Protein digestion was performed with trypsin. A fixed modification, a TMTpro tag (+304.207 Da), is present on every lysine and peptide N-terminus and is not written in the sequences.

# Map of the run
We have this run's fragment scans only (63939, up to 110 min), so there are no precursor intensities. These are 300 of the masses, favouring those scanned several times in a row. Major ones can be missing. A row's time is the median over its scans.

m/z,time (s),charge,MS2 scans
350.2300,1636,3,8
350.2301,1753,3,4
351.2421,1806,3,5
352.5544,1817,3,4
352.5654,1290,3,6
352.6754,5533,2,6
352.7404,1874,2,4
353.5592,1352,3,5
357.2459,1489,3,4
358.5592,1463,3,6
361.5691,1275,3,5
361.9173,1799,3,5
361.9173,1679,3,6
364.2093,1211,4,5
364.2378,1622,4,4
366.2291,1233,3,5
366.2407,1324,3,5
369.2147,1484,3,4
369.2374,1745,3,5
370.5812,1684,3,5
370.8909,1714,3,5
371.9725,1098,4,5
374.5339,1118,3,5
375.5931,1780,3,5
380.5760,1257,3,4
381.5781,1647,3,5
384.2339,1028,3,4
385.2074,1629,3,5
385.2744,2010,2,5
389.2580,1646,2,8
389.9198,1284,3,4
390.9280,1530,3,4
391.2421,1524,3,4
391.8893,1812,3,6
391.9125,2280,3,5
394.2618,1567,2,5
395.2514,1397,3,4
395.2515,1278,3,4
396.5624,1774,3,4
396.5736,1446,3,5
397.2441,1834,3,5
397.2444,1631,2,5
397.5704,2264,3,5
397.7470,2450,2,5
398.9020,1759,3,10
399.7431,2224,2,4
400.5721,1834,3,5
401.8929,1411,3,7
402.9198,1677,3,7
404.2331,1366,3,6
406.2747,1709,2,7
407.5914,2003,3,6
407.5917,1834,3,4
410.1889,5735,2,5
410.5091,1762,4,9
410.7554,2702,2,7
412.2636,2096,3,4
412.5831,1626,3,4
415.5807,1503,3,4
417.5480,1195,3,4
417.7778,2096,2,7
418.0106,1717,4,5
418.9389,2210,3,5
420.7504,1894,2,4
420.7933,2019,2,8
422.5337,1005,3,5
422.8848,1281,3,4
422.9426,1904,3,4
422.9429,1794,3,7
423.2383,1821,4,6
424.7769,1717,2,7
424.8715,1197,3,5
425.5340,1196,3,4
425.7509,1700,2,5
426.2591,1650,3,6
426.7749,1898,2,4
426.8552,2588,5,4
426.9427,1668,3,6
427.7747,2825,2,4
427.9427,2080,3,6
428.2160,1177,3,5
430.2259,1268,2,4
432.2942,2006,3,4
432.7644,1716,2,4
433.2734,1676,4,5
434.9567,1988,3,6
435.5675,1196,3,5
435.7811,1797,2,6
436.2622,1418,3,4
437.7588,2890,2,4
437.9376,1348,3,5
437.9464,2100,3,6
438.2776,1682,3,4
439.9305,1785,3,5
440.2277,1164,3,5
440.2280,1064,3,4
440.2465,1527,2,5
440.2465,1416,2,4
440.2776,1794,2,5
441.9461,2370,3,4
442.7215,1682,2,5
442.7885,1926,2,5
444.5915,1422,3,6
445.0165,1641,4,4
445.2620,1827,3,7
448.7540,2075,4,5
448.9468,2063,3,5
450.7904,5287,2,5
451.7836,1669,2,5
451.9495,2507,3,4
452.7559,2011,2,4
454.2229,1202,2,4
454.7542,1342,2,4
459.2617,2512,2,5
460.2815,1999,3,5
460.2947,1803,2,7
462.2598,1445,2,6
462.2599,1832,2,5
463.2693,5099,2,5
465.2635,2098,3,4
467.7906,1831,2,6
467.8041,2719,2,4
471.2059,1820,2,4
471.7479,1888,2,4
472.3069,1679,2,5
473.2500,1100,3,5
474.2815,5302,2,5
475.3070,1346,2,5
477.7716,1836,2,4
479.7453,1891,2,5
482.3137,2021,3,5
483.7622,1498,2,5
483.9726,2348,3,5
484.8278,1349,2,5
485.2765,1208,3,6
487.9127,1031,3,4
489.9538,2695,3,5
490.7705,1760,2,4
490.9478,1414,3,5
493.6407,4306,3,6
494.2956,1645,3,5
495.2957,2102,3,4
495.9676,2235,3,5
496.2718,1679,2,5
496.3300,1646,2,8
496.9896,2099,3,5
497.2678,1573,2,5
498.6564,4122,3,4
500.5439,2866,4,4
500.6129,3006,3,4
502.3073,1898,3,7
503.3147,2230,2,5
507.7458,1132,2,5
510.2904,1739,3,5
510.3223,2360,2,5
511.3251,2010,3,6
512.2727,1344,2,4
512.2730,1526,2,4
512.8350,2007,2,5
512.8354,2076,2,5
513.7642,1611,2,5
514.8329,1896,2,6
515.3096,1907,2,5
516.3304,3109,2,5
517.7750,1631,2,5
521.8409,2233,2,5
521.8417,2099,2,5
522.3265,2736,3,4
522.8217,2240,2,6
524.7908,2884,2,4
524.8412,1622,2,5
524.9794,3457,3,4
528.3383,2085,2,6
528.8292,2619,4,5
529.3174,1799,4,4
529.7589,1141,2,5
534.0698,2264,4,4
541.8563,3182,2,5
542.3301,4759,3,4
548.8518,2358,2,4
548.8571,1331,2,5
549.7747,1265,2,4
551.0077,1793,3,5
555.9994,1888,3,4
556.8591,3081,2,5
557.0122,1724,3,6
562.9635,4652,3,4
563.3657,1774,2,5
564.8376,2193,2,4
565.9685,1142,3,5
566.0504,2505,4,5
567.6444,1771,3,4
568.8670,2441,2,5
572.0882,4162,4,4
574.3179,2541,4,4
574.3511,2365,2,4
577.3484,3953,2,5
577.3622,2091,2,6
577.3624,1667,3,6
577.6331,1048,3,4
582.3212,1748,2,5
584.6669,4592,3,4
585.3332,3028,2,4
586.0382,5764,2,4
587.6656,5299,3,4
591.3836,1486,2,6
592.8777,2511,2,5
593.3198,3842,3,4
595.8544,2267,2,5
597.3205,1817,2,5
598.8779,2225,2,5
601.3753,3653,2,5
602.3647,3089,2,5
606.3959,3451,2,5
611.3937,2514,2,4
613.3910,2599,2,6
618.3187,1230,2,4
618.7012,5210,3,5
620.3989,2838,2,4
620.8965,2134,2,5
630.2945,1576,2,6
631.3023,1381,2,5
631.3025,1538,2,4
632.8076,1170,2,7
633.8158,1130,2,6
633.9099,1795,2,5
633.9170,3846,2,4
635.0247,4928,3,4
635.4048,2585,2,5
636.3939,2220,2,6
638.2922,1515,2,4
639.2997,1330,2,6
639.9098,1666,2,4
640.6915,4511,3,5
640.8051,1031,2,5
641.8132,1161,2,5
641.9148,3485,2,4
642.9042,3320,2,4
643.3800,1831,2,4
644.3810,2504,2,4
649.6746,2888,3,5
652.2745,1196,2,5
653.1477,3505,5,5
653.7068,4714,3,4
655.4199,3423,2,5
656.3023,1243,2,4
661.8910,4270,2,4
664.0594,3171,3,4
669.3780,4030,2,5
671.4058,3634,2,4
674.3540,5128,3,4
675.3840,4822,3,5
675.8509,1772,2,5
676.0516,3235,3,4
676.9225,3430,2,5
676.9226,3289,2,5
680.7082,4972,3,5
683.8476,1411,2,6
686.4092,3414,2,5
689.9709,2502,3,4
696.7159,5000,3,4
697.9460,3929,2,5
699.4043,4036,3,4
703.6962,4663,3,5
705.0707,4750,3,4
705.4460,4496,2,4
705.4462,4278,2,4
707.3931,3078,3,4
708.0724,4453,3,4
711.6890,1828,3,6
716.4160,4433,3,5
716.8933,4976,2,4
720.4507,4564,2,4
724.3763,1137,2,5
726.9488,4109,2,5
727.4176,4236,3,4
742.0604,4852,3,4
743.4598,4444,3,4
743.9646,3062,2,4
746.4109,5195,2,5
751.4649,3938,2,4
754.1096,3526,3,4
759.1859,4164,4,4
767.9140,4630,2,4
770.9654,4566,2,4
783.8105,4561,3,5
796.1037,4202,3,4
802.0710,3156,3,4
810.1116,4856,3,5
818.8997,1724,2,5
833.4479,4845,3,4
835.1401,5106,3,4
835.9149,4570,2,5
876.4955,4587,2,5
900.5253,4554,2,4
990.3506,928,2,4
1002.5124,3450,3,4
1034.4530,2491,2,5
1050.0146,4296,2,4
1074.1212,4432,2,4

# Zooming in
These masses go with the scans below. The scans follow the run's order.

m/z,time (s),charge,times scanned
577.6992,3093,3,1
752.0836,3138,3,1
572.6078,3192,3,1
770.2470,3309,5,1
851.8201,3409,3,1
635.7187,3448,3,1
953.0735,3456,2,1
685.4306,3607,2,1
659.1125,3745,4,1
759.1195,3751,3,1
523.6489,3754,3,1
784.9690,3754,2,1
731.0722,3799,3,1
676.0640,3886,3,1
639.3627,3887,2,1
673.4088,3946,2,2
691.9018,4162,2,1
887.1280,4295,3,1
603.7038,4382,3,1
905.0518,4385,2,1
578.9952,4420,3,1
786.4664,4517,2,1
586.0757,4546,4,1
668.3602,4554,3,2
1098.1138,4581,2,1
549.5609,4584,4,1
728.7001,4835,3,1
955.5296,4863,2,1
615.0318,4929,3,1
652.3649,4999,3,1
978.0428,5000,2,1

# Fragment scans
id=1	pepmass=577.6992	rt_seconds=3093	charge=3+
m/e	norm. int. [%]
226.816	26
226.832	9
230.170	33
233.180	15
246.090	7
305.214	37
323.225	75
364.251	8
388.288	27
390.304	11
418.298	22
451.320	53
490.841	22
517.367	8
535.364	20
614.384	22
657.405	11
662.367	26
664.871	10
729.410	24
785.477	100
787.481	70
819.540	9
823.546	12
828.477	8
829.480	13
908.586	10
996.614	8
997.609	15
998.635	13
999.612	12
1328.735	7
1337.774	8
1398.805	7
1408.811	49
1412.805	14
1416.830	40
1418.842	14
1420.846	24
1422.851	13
Peptide candidates:
1. IEDVSKK (80%)
2. something unlisted (20%)
Marked peaks:
y1 451.320
tag ion 305.214
b3 662.367
b1 418.298
y4(2+) 535.364
y6(2+) 657.405
a1 390.304

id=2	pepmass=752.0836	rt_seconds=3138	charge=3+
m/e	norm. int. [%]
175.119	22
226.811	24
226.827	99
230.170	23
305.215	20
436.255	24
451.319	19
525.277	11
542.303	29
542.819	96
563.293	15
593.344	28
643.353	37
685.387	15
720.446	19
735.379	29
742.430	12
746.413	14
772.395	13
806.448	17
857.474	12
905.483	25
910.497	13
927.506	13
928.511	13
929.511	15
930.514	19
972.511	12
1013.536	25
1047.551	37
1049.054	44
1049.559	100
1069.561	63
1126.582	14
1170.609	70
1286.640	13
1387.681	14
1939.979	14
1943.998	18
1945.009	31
Peptide candidates:
1. MKTDTPSLETPQAAR (99%)
Marked peaks:
b4(2+) 542.819
y11 1170.609
y10 1069.561
y6 643.353
y5 542.303
b5(2+) 593.344
b1 436.255
y1 175.119
tag ion 305.215
b9(2+) 806.448
b7(2+) 685.387
parent-NH3(3+) 746.413
y7 772.395
y9 972.511
y5-NH3 525.277

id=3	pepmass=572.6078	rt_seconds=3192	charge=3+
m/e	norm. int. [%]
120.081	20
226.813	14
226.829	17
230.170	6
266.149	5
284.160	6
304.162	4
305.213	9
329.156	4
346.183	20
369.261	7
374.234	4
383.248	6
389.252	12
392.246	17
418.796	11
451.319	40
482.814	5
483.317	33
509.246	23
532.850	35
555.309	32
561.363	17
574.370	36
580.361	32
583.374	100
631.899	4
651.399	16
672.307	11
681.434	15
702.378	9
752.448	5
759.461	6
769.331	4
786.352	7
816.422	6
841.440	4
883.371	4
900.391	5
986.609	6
Peptide candidates:
1. SYFNNNYYGNR (99%)
Marked peaks:
b2 555.309
y4 509.246
immonium F 120.081
y3 346.183
b1 392.246
y5 672.307
b3 702.378
tag ion 305.213
y6 786.352
b4 816.422
y7 900.391
y6-NH3 769.331
y3-NH3 329.156
y7-NH3 883.371

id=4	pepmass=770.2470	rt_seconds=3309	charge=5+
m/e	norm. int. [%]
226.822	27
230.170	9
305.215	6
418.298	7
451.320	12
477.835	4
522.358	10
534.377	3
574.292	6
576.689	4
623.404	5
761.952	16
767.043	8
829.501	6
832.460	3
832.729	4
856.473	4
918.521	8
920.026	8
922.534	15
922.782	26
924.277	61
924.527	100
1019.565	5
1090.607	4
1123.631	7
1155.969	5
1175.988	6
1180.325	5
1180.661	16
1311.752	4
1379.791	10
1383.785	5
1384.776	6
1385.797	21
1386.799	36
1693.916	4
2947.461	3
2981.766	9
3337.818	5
Peptide candidates: no peptide assigned
Some peaks fit a peptide that may have been co-isolated: LSNGELTAK (2+, m/z 770.96): y1 451.320, y2 522.358, y3 623.404, b6 918.521, b7 1019.565, b8 1090.607, y8 1123.631

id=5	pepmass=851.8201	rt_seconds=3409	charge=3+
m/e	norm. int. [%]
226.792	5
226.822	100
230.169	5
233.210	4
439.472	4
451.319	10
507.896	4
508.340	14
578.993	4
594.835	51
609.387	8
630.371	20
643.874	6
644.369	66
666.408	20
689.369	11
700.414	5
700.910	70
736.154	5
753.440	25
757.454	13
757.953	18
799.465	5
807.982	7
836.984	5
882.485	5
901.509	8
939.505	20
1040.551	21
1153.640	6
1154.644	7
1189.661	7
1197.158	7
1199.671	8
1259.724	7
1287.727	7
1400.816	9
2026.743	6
Peptide candidates:
1. RVSQTPTNVLITGESGTGK (99%)
Marked peaks:
b10(2+) 700.910
b9(2+) 644.369
b8(2+) 594.835
y5 753.440
y8 1040.551
y7 939.505
y4 666.408
b11(2+) 13C 757.953
y2 508.340
b11(2+) 757.454
y1 451.319
b10 1400.816
y3 609.387
b12(2+) 807.982
b9 1287.727
y9 13C 1154.644
y9 1153.640
y6 882.485
b12-NH3(2+) 799.465

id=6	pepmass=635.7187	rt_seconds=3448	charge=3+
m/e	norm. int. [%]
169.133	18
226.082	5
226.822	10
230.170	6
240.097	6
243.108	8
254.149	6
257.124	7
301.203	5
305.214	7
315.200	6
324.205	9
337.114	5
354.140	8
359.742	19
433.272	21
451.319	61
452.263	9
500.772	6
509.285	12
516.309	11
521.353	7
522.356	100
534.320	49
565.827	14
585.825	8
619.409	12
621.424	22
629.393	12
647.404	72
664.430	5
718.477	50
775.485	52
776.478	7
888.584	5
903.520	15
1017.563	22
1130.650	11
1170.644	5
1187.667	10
Peptide candidates:
1. QTIQQNLGPVAK (99%)
Marked peaks:
y2 522.356
b3 647.404
y1 451.319
y4 718.477
b2 534.320
y3 621.424
b6 1017.563
b1 433.272
y4(2+) 359.742
b5 903.520
a3 619.409
b3-H2O 629.393
b2-H2O 516.309
b7 1130.650
b8 1187.667
internal QN 243.108
internal QQ 257.124
tag ion 305.214
internal GPV 254.149
b8-NH3 1170.644
y6 888.584

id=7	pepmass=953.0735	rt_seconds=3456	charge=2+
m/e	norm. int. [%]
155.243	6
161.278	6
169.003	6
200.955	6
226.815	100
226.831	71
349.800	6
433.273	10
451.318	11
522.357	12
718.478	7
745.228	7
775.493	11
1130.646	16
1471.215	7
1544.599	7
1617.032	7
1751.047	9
The same neutral mass as scan 6, in a different charge state and at about the same time. Recurring here: scan 6's b1, b7, y1, y2 and y4.
Peptide candidates:
1. QTIQQNLGPVAK (90%)
Marked peaks:
b7 1130.646
y2 522.357
y5 775.493
y1 451.318
b1 433.273
y4 718.478

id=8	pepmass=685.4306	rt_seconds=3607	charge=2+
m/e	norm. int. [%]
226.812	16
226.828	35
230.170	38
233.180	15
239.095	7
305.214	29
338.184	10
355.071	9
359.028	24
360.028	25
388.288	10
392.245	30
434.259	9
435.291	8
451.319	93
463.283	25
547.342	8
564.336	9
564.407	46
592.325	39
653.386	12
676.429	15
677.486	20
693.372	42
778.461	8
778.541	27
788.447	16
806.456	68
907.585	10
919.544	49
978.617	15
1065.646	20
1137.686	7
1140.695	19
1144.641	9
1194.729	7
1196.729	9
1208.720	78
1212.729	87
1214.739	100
Peptide candidates:
1. SAETLLK (99%)
Marked peaks:
y1 451.319
b5 806.456
b6 919.544
y2 564.407
b4 693.372
b3 592.325
b1 392.245
tag ion 305.214
y4 778.541
b2 463.283
y3 677.486
b5-H2O 788.447
y6 978.617
parent-H2O(2+) 676.429
y5 907.585
a3 564.336
a2 435.291
a5 778.461

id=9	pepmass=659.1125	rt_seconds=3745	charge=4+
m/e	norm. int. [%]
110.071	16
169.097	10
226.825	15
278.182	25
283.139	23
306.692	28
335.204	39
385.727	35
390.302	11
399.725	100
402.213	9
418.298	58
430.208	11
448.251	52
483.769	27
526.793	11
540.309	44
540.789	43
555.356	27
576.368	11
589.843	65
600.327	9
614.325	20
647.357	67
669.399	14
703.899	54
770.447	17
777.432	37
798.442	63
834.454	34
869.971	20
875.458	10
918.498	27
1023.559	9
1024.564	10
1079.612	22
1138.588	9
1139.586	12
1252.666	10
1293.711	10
Peptide candidates:
1. LHGGEPANFLDVGGGATKER (99%)
Marked peaks:
b5(2+) 399.725
y10(2+) 647.357
y9(2+) 589.843
b5 798.442
b1 418.298
y11(2+) 703.899
b6(2+) 448.251
y8(2+) 540.309
b8(2+) 540.789
b4(2+) 335.204
y12(2+) 777.432
y13(2+) 834.454
b3(2+) 306.692
y15(2+) 918.498
b7(2+) 483.769
b2 555.356
b2(2+) 278.182
internal PAN 283.139
y8 1079.612
b9(2+) 614.325
y14(2+) 869.971
a5 770.447
immonium H 110.071
b4 669.399
internal PANF 430.208
a1 390.302
internal PA 169.097
y10 1293.711

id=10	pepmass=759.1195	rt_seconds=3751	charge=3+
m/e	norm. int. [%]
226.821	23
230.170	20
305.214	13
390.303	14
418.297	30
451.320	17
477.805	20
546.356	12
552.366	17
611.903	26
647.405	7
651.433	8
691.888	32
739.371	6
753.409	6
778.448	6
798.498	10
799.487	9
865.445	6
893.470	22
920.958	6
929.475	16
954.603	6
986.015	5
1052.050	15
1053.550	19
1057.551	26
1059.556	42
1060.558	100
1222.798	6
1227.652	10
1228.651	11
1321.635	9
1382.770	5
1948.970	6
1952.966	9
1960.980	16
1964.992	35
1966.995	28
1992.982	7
Peptide candidates:
1. YGGATLADPEKIK (60%)
2. something unlisted (40%)
Marked peaks:
y5(2+) 611.903
b8 1053.550
y1 451.320
tag ion 305.214
y5 1222.798
Further peaks fit a co-eluting peptide: IQTMDNQADRFVTK (3+, m/z 759.08): b2 546.356, y2 552.366, b3 647.405, y3 651.433, b4 778.448, b5 893.470, y5 954.603, b9 1321.635, y9 1382.770

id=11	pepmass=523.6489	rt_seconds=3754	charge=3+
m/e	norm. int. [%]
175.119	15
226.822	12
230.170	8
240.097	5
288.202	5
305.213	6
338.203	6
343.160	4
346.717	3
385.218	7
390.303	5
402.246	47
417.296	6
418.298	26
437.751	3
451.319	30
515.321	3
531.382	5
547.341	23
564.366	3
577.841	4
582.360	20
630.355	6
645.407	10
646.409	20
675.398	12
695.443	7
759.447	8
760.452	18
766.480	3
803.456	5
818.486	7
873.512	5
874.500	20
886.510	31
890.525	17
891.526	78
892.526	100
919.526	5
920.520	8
Peptide candidates:
1. LEQQALMK (99%)
Marked peaks:
y1 451.319
b1 418.298
b2 547.341
b5 874.500
y2 582.360
b3 675.398
y3 695.443
tag ion 305.213
a1 390.303
b4 803.456
y4 766.480

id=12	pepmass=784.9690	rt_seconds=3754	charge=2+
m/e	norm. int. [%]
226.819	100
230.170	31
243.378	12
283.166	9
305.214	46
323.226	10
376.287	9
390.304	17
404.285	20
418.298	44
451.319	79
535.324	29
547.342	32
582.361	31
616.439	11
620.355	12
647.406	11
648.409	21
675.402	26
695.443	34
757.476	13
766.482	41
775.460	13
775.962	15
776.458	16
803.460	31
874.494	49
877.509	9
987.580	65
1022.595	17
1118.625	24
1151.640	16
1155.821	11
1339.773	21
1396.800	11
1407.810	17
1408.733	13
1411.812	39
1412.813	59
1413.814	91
The same neutral mass as scan 11, at another charge and at about the same time. The peaks in common include scan 11's b2, b3, b4, b5, y1, y2, y3 and y4.
Peptide candidates:
1. LEQQALMK (99%)
Marked peaks:
y1 451.319
b6 987.580
b5 874.494
tag ion 305.214
b1 418.298
y4 766.482
y3 695.443
b2 547.342
y2 582.361
b4 803.460
b3 675.402
b7 1118.625
y6 1022.595
a1 390.304
parent-NH3(2+) 776.458
y7 1151.640
parent-H2O(2+) 775.962
a4 775.460
a3 647.406
y5-NH3 877.509

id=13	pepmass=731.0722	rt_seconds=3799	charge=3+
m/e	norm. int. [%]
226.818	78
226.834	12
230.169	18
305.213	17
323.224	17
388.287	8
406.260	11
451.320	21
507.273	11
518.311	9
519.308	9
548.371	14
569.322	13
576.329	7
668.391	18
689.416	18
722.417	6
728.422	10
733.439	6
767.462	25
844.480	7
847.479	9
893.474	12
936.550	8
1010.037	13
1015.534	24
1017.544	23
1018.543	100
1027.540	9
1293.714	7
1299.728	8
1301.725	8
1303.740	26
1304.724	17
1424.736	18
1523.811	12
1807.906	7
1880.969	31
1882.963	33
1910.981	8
Peptide candidates:
1. TYVVMEEVKQSNR (99%)
Marked peaks:
b4 767.462
b3 668.391
y9 1424.736
tag ion 305.213
b2 569.322
y12(2+) 893.474
y10 1523.811
b1 406.260
b6 1027.540
y6(2+) 518.311
y5 936.550
b9(2+) 844.480
y8 1293.714

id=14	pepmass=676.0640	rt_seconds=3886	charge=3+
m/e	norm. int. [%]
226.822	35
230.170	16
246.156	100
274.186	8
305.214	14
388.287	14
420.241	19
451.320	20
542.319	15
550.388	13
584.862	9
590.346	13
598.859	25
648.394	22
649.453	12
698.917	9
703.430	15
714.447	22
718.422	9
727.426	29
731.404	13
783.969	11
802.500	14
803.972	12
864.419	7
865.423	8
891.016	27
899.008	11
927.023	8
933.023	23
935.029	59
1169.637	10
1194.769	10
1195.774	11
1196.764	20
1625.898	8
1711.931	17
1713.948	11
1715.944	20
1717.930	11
Peptide candidates:
1. DKGSSLVTGIVDAR (99%)
Marked peaks:
y2 246.156
b9(2+) 727.426
b12(2+) 891.016
b6(2+) 598.859
b7(2+) 648.394
b1 420.241
b5(2+) 542.319
tag ion 305.214
b6-NH3(2+) 590.346
y7 731.404
y13(2+) 803.972
b10(2+) 783.969
b9-H2O(2+) 718.422
b8(2+) 698.917

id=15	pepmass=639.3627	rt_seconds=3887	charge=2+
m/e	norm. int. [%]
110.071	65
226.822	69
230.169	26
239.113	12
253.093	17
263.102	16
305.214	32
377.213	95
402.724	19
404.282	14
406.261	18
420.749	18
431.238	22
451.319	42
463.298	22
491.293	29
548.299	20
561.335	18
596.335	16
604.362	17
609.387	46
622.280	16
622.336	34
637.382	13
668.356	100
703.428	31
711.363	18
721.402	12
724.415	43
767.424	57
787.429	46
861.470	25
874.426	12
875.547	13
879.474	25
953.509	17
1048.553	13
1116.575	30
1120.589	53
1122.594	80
Peptide candidates:
1. WPETALTR (90%)
Marked peaks:
y7 787.429
tag ion 305.214
b1 491.293
a1 463.298
y5 561.335

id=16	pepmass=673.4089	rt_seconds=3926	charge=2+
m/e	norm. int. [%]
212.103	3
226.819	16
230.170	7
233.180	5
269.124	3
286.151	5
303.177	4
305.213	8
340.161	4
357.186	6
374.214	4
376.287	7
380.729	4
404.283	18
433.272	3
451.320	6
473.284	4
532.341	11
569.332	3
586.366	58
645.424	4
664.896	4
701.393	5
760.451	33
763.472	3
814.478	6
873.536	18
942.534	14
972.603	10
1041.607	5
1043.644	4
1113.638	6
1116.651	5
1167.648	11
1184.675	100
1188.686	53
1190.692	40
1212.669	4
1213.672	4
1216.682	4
Peptide candidates:
1. VQLDLVAQR (99%)
Marked peaks:
y5 586.366
b4 760.451
b5 873.536
b1 404.283
y8 942.534
b2 532.341
b6 972.603
tag ion 305.213
a1 376.287
y7 814.478
y3-NH3 357.186
y2-NH3 286.151
y6 701.393
y3 374.214
parent-NH3(2+) 664.896
y4 473.284
b7 1043.644
y2 303.177
b3 645.424

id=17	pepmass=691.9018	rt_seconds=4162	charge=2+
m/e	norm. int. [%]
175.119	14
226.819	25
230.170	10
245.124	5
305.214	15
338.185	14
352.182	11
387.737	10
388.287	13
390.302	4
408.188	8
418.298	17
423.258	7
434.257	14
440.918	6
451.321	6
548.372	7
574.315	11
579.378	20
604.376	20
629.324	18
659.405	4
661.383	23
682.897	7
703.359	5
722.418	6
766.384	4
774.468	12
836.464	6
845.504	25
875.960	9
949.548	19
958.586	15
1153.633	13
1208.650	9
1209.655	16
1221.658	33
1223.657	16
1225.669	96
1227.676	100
Peptide candidates:
1. ELNLALYSR (99%)
Marked peaks:
b5 845.504
b3 661.383
y8 949.548
tag ion 305.214
b6 958.586
y1 175.119
b1 434.257
b4 774.468
y3-NH3 408.188
parent-H2O(2+) 682.897
y7 836.464
y6 722.418
y2-NH3 245.124

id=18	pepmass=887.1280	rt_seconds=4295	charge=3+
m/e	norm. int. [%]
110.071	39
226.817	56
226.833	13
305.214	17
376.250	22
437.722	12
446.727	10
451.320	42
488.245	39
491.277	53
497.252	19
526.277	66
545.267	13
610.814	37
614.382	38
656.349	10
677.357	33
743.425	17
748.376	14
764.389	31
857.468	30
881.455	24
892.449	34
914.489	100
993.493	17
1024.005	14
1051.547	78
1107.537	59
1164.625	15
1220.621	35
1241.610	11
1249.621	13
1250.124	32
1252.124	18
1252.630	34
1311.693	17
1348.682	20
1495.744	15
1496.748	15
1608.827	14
Peptide candidates:
1. ADWSQTNIQFLHGNEYK (99%)
Marked peaks:
y5 914.489
y6 1051.547
y6(2+) 526.277
b7 1107.537
b2 491.277
y1 451.320
immonium H 110.071
y2 614.382
b8 1220.621
b5 892.449
b3 677.357
b4 764.389
y4 857.468
parent-NH3(3+) 881.455
b1 376.250
b9 1348.682
tag ion 305.214
b6 993.493
y3 743.425
y8 1311.693
b10 13C 1496.748
y7 1164.625
b10 1495.744
b11 1608.827
y8(2+) 656.349

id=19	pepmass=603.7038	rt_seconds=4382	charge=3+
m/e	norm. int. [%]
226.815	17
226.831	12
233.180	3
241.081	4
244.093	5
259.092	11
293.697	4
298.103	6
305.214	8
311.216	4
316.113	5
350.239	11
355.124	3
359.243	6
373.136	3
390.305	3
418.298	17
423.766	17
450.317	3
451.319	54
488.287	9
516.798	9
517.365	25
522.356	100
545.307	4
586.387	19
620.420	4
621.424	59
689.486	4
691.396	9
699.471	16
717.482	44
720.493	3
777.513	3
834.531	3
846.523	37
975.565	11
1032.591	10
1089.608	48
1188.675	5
Peptide candidates:
1. LVSIEEGGVVAK (99%)
Marked peaks:
y2 522.356
y3 621.424
y1 451.319
b8 1089.608
b4 717.482
b5 846.523
b2 517.365
b3-H2O 586.387
b1 418.298
b4-H2O 699.471
b6 975.565
internal EE 259.092
b7 1032.591
tag ion 305.214
internal EEG-H2O 298.103
internal EEG 316.113
b9 1188.675
internal EGG 244.093
internal EE-H2O 241.081
a4 689.486
y3(2+) 311.216
y5 777.513
internal EEGG 373.136
y4 720.493
y6 834.531
a1 390.305

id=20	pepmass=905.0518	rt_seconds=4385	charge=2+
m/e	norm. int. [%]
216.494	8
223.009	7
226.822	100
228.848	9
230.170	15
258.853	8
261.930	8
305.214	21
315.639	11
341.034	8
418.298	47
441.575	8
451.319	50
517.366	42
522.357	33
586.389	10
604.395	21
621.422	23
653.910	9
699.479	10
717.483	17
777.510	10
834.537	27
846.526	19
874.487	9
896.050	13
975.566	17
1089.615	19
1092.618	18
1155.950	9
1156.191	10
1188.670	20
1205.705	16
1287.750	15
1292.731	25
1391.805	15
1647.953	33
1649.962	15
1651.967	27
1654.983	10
Same neutral mass as scan 19, in a different charge state and at about the same time. Shared peaks include that scan's b6, b8, b9, y1, y2, y3, y5 and y6.
Peptide candidates:
1. LVSIEEGGVVAK (99%)
Marked peaks:
y1 451.319
b1 418.298
b2 517.366
y2 522.357
y6 834.537
y10 1292.731
y3 621.422
b3 604.395
tag ion 305.214
b9 1188.670
b5 846.526
b8 1089.615
y8 1092.618
b6 975.566
b4 717.483
y9 1205.705
y11 1391.805
b10 1287.750
parent-H2O(2+) 896.050
b3-H2O 586.389
b4-H2O 699.479
y5 777.510

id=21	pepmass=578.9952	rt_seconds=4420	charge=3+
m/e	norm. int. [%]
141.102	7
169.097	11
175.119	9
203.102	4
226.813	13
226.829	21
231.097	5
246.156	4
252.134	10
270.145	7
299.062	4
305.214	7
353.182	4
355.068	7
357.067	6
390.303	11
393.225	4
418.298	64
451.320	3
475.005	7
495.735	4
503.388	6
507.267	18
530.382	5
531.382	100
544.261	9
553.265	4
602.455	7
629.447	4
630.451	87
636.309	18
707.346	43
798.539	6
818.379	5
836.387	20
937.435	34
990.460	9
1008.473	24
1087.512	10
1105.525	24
Peptide candidates:
1. IIVPATEAENFAR (99%)
Marked peaks:
b2 531.382
b3 630.451
b1 418.298
y6 707.346
y8 937.435
y10 1105.525
y9 1008.473
y7 836.387
y4 507.267
y5 636.309
a1 390.303
internal PA 169.097
internal PAT-H2O 252.134
y10-H2O 1087.512
y1 175.119
y9-H2O 990.460
y10-H2O(2+) 544.261
a3 602.455
tag ion 305.214
internal PA-CO 141.102
internal PAT 270.145
a2 503.388
b5 798.539
internal TE 231.097
y7-H2O 818.379
y10(2+) 553.265
y3 393.225
y2 246.156
internal TE-CO 203.102
y9-H2O(2+) 495.735

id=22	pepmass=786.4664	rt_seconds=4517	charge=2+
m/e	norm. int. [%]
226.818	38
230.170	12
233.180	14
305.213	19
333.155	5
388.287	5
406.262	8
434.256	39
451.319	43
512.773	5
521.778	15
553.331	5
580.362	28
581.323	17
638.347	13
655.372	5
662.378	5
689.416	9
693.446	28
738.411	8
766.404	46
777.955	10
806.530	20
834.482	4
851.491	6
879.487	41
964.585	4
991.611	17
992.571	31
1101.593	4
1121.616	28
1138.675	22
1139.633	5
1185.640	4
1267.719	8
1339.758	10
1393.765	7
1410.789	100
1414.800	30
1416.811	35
Peptide candidates:
1. EFGQLLEK (99%)
Marked peaks:
b4 766.404
y1 451.319
b5 879.487
b1 434.256
b6 992.571
y3 693.446
b7 1121.616
y2 580.362
y7 1138.675
y4 806.530
tag ion 305.213
y6 991.611
b2 581.323
b3 638.347
parent-NH3(2+) 777.955
a4 738.411
a1 406.262
a5 851.491
a2 553.331
internal FGQ 333.155

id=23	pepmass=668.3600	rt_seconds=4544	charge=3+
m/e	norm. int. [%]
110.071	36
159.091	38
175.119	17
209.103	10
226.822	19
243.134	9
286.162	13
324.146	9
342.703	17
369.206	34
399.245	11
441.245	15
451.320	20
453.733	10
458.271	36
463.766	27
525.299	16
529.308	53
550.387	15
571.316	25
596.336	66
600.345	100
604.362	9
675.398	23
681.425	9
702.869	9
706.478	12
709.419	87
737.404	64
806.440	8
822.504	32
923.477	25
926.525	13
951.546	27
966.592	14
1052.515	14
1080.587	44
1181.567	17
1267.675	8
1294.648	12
Peptide candidates:
1. GYALLEEWHAAPSVR (99%)
Marked peaks:
y6 600.345
b4 709.419
b3 596.336
y7 737.404
y5 529.308
b7 1080.587
immonium W 159.091
immonium H 110.071
y4 458.271
y7(2+) 369.206
b5 822.504
b6 951.546
y8 923.477
y1 175.119
y10 1181.567
b2 525.299
y4-NH3 441.245
y11 1294.648
y8-NH3(2+) 453.733
internal HA 209.103
a4 681.425
internal LE 243.134
internal WH 324.146

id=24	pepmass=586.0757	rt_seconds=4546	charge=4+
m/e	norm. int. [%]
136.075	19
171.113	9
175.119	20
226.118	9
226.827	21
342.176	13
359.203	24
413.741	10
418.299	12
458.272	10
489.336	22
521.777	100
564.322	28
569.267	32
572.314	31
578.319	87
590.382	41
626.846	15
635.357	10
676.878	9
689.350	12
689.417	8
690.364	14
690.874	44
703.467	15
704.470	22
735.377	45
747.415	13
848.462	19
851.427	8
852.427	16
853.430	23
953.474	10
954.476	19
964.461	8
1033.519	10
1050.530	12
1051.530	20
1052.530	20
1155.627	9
Peptide candidates:
1. AIAEHTDLPQILYNVPSR (98%)
Marked peaks:
b7(2+) 521.777
b8(2+) 578.319
y6 735.377
b10(2+) 690.874
y5 572.314
y3 359.203
b2 489.336
y1 175.119
y7 848.462
immonium Y 136.075
b9(2+) 626.846
y3-NH3 342.176
b11(2+) 747.415
b5(2+) 413.741
y4 458.272
b8 1155.627
internal PQ 226.118
b4 689.417

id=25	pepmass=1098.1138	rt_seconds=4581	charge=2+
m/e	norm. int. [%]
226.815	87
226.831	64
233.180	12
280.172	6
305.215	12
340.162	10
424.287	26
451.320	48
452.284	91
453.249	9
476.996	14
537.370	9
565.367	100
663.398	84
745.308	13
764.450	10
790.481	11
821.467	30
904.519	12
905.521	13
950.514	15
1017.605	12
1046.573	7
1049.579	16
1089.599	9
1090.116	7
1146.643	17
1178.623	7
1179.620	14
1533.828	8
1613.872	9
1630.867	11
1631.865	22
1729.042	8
Peptide candidates:
1. FLPQNIEVEGTPDK (99%)
Marked peaks:
b2 565.367
b1 452.284
y3 663.398
y1 451.320
y5 821.467
a1 424.287
y12 13C 1631.865
b7 1146.643
y7 1049.579
y6 950.514
b5 13C 905.521
b6 1017.605
tag ion 305.215
b5 904.519
y12 1630.867
b4 790.481
y4 764.450
internal PQN 340.162
a2 537.370
parent-NH3(2+) 1089.599
internal LPQN 453.249
y11 1533.828
y8 1178.623

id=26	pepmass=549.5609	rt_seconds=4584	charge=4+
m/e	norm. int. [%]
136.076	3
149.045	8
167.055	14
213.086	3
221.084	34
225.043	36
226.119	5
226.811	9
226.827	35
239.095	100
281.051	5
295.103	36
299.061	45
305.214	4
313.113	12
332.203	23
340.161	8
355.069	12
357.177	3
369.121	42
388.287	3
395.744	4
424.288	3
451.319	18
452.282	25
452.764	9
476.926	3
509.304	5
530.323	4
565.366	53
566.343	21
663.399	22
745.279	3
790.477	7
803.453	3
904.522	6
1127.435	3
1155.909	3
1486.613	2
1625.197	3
Same neutral mass as scan 25, in a different charge state and at about the same time. Recurring here: that scan's b1, b2, b4, b5, y1 and y3.
Peptide candidates:
1. FLPQNIEVEGTPDK (99%)
Marked peaks:
b2 565.366
b1 452.282
y3(2+) 332.203
y3 663.399
y2 566.343
y1 451.319
internal PQN 340.161
b4 790.477
b5 904.522
tag ion 305.214
a1 424.288
internal NIE 357.177
y5-H2O 803.453

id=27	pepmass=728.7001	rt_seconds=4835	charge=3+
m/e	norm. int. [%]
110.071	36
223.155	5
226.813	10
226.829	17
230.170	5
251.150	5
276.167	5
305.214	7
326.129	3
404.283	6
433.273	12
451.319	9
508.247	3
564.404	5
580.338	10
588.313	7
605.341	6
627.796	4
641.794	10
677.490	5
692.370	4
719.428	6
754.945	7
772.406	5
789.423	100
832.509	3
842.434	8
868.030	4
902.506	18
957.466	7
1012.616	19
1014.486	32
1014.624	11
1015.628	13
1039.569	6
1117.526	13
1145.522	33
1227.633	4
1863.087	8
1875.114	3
Peptide candidates:
1. QFFDDGMHLPSPYGIR (99%)
Marked peaks:
y7 789.423
immonium H 110.071
b7 1145.522
b6 1014.486
y8 902.506
a7 1117.526
b1 433.273
b2 580.338
b8(2+) 641.794
b4 842.434
b5 957.466
tag ion 305.214
y5-NH3 588.313
y5 605.341
y9 1039.569
y7-NH3 772.406
internal HL-CO 223.155
internal HL 251.150
y6 692.370
y11 1227.633
internal GMH 326.129

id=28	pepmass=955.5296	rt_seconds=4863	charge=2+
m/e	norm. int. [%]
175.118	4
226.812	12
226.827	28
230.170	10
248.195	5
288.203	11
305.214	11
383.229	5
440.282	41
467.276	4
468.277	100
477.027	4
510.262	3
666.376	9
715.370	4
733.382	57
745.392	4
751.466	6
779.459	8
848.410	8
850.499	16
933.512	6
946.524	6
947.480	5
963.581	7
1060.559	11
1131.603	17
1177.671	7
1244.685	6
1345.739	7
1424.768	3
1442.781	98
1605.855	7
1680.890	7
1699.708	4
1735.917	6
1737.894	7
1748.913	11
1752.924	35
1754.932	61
Peptide candidates:
1. YPTLALVDSTQELR (99%)
Marked peaks:
b1 468.277
y13 1442.781
y6 733.382
a1 440.282
y10 1131.603
b5 850.499
y2 288.203
tag ion 305.214
y9 1060.559
b3 666.376
b4 779.459
y7 848.410
b8 1177.671
b6 963.581
y12 1345.739
a4 751.466
parent-H2O(2+) 946.524
y11 1244.685
internal PTLA 383.229
y8 947.480
y6-H2O 715.370
y1 175.118
y13-H2O 1424.768

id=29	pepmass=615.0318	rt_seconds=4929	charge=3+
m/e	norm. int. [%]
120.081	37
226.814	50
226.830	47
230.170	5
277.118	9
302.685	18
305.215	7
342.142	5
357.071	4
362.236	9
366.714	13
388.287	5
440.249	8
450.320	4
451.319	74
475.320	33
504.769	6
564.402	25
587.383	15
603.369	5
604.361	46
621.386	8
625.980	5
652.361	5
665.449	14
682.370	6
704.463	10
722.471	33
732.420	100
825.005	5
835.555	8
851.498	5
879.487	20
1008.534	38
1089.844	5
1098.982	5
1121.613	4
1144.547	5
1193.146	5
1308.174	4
Peptide candidates:
1. GLEQFELGTLK (99%)
Marked peaks:
b4 732.420
y1 451.319
b3 604.361
b6 1008.534
immonium F 120.081
y4 722.471
b2 475.320
y2 564.402
b5 879.487
y3 665.449
y4-H2O 704.463
b1 362.236
internal FE 277.118
y5 835.555
tag ion 305.215
a5 851.498
b7 1121.613

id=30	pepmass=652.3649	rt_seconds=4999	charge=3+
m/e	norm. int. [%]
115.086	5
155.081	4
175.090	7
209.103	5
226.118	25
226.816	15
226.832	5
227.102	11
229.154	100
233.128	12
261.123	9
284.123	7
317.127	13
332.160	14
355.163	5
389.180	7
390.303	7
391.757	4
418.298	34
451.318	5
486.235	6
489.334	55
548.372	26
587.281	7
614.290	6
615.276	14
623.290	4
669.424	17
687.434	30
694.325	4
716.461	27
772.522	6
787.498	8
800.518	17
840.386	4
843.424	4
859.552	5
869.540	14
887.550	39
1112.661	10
Peptide candidates:
1. IAPTLSPQPYAGPEPL (90%)
Marked peaks:
y2 229.154
b2 489.334
b6 887.550
b1 418.298
b4 687.434
internal PQ 226.118
b5 800.518
b4-H2O 669.424
b6-H2O 869.540
internal PYAGPE 615.276
internal PYA 332.160
internal PY-CO 233.128
internal PE 227.102
b8 1112.661
internal PY 261.123
a1 390.303
internal GPE 284.123
internal QPY 389.180
internal PQPY 486.235
internal PQPYAG 614.290
a5 772.522
internal AGPE 355.163
a6 859.552
internal GP 155.081
y8 843.424

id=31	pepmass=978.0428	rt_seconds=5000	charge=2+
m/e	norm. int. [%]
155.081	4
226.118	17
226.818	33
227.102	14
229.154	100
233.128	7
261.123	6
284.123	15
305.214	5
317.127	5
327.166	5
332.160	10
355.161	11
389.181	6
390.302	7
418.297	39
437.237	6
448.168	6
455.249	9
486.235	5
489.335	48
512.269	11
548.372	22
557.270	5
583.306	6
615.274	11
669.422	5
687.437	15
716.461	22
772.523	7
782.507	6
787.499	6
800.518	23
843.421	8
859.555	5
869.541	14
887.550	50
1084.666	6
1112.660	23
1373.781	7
The same neutral mass as scan 30, at another charge and at about the same time. The peaks in common include that scan's b1, b2, b4, b5, b6, b8, y2 and y8.
Peptide candidates:
1. IAPTLSPQPYAGPEPL (99%)
Marked peaks:
y2 229.154
b6 887.550
b2 489.335
b1 418.297
b8 1112.660
b5 800.518
internal PQ 226.118
internal GPE 284.123
b4 687.437
b6-H2O 869.541
internal PE 227.102
internal PYAGPE 615.274
internal AGPE 355.161
y5 512.269
internal PYA 332.160
y4 455.249
y8 843.421
internal PY-CO 233.128
a5 772.523
a1 390.302
a8 1084.666
internal QPY 389.181
y4-H2O 437.237
internal PY 261.123
y6 583.306
b5-H2O 782.507
a6 859.555
internal PQPYA 557.270
tag ion 305.214
b4-H2O 669.422
internal PQPY 486.235
internal GP 155.081

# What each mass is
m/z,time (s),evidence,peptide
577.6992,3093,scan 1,IEDVSKK (uncertain)
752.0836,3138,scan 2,MKTDTPSLETPQAAR
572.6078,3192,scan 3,SYFNNNYYGNR
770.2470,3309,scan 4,unknown
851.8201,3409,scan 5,RVSQTPTNVLITGESGTGK
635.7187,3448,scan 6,QTIQQNLGPVAK
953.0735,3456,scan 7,QTIQQNLGPVAK
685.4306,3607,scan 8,SAETLLK
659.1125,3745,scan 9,LHGGEPANFLDVGGGATKER
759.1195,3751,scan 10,YGGATLADPEKIK (uncertain)
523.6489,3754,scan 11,LEQQALMK
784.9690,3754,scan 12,LEQQALMK
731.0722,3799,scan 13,TYVVMEEVKQSNR
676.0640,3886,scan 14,DKGSSLVTGIVDAR
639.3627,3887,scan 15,WPETALTR
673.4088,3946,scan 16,VQLDLVAQR
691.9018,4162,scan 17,ELNLALYSR
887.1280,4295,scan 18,ADWSQTNIQFLHGNEYK
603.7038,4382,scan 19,LVSIEEGGVVAK
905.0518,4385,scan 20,LVSIEEGGVVAK
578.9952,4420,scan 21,IIVPATEAENFAR
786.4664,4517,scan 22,EFGQLLEK
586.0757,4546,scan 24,AIAEHTDLPQILYNVPSR
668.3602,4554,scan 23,GYALLEEWHAAPSVR
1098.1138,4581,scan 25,FLPQNIEVEGTPDK
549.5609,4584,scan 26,FLPQNIEVEGTPDK
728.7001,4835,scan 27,QFFDDGMHLPSPYGIR
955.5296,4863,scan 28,YPTLALVDSTQELR
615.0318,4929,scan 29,GLEQFELGTLK
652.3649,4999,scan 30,IAPTLSPQPYAGPEPL
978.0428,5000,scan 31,IAPTLSPQPYAGPEPL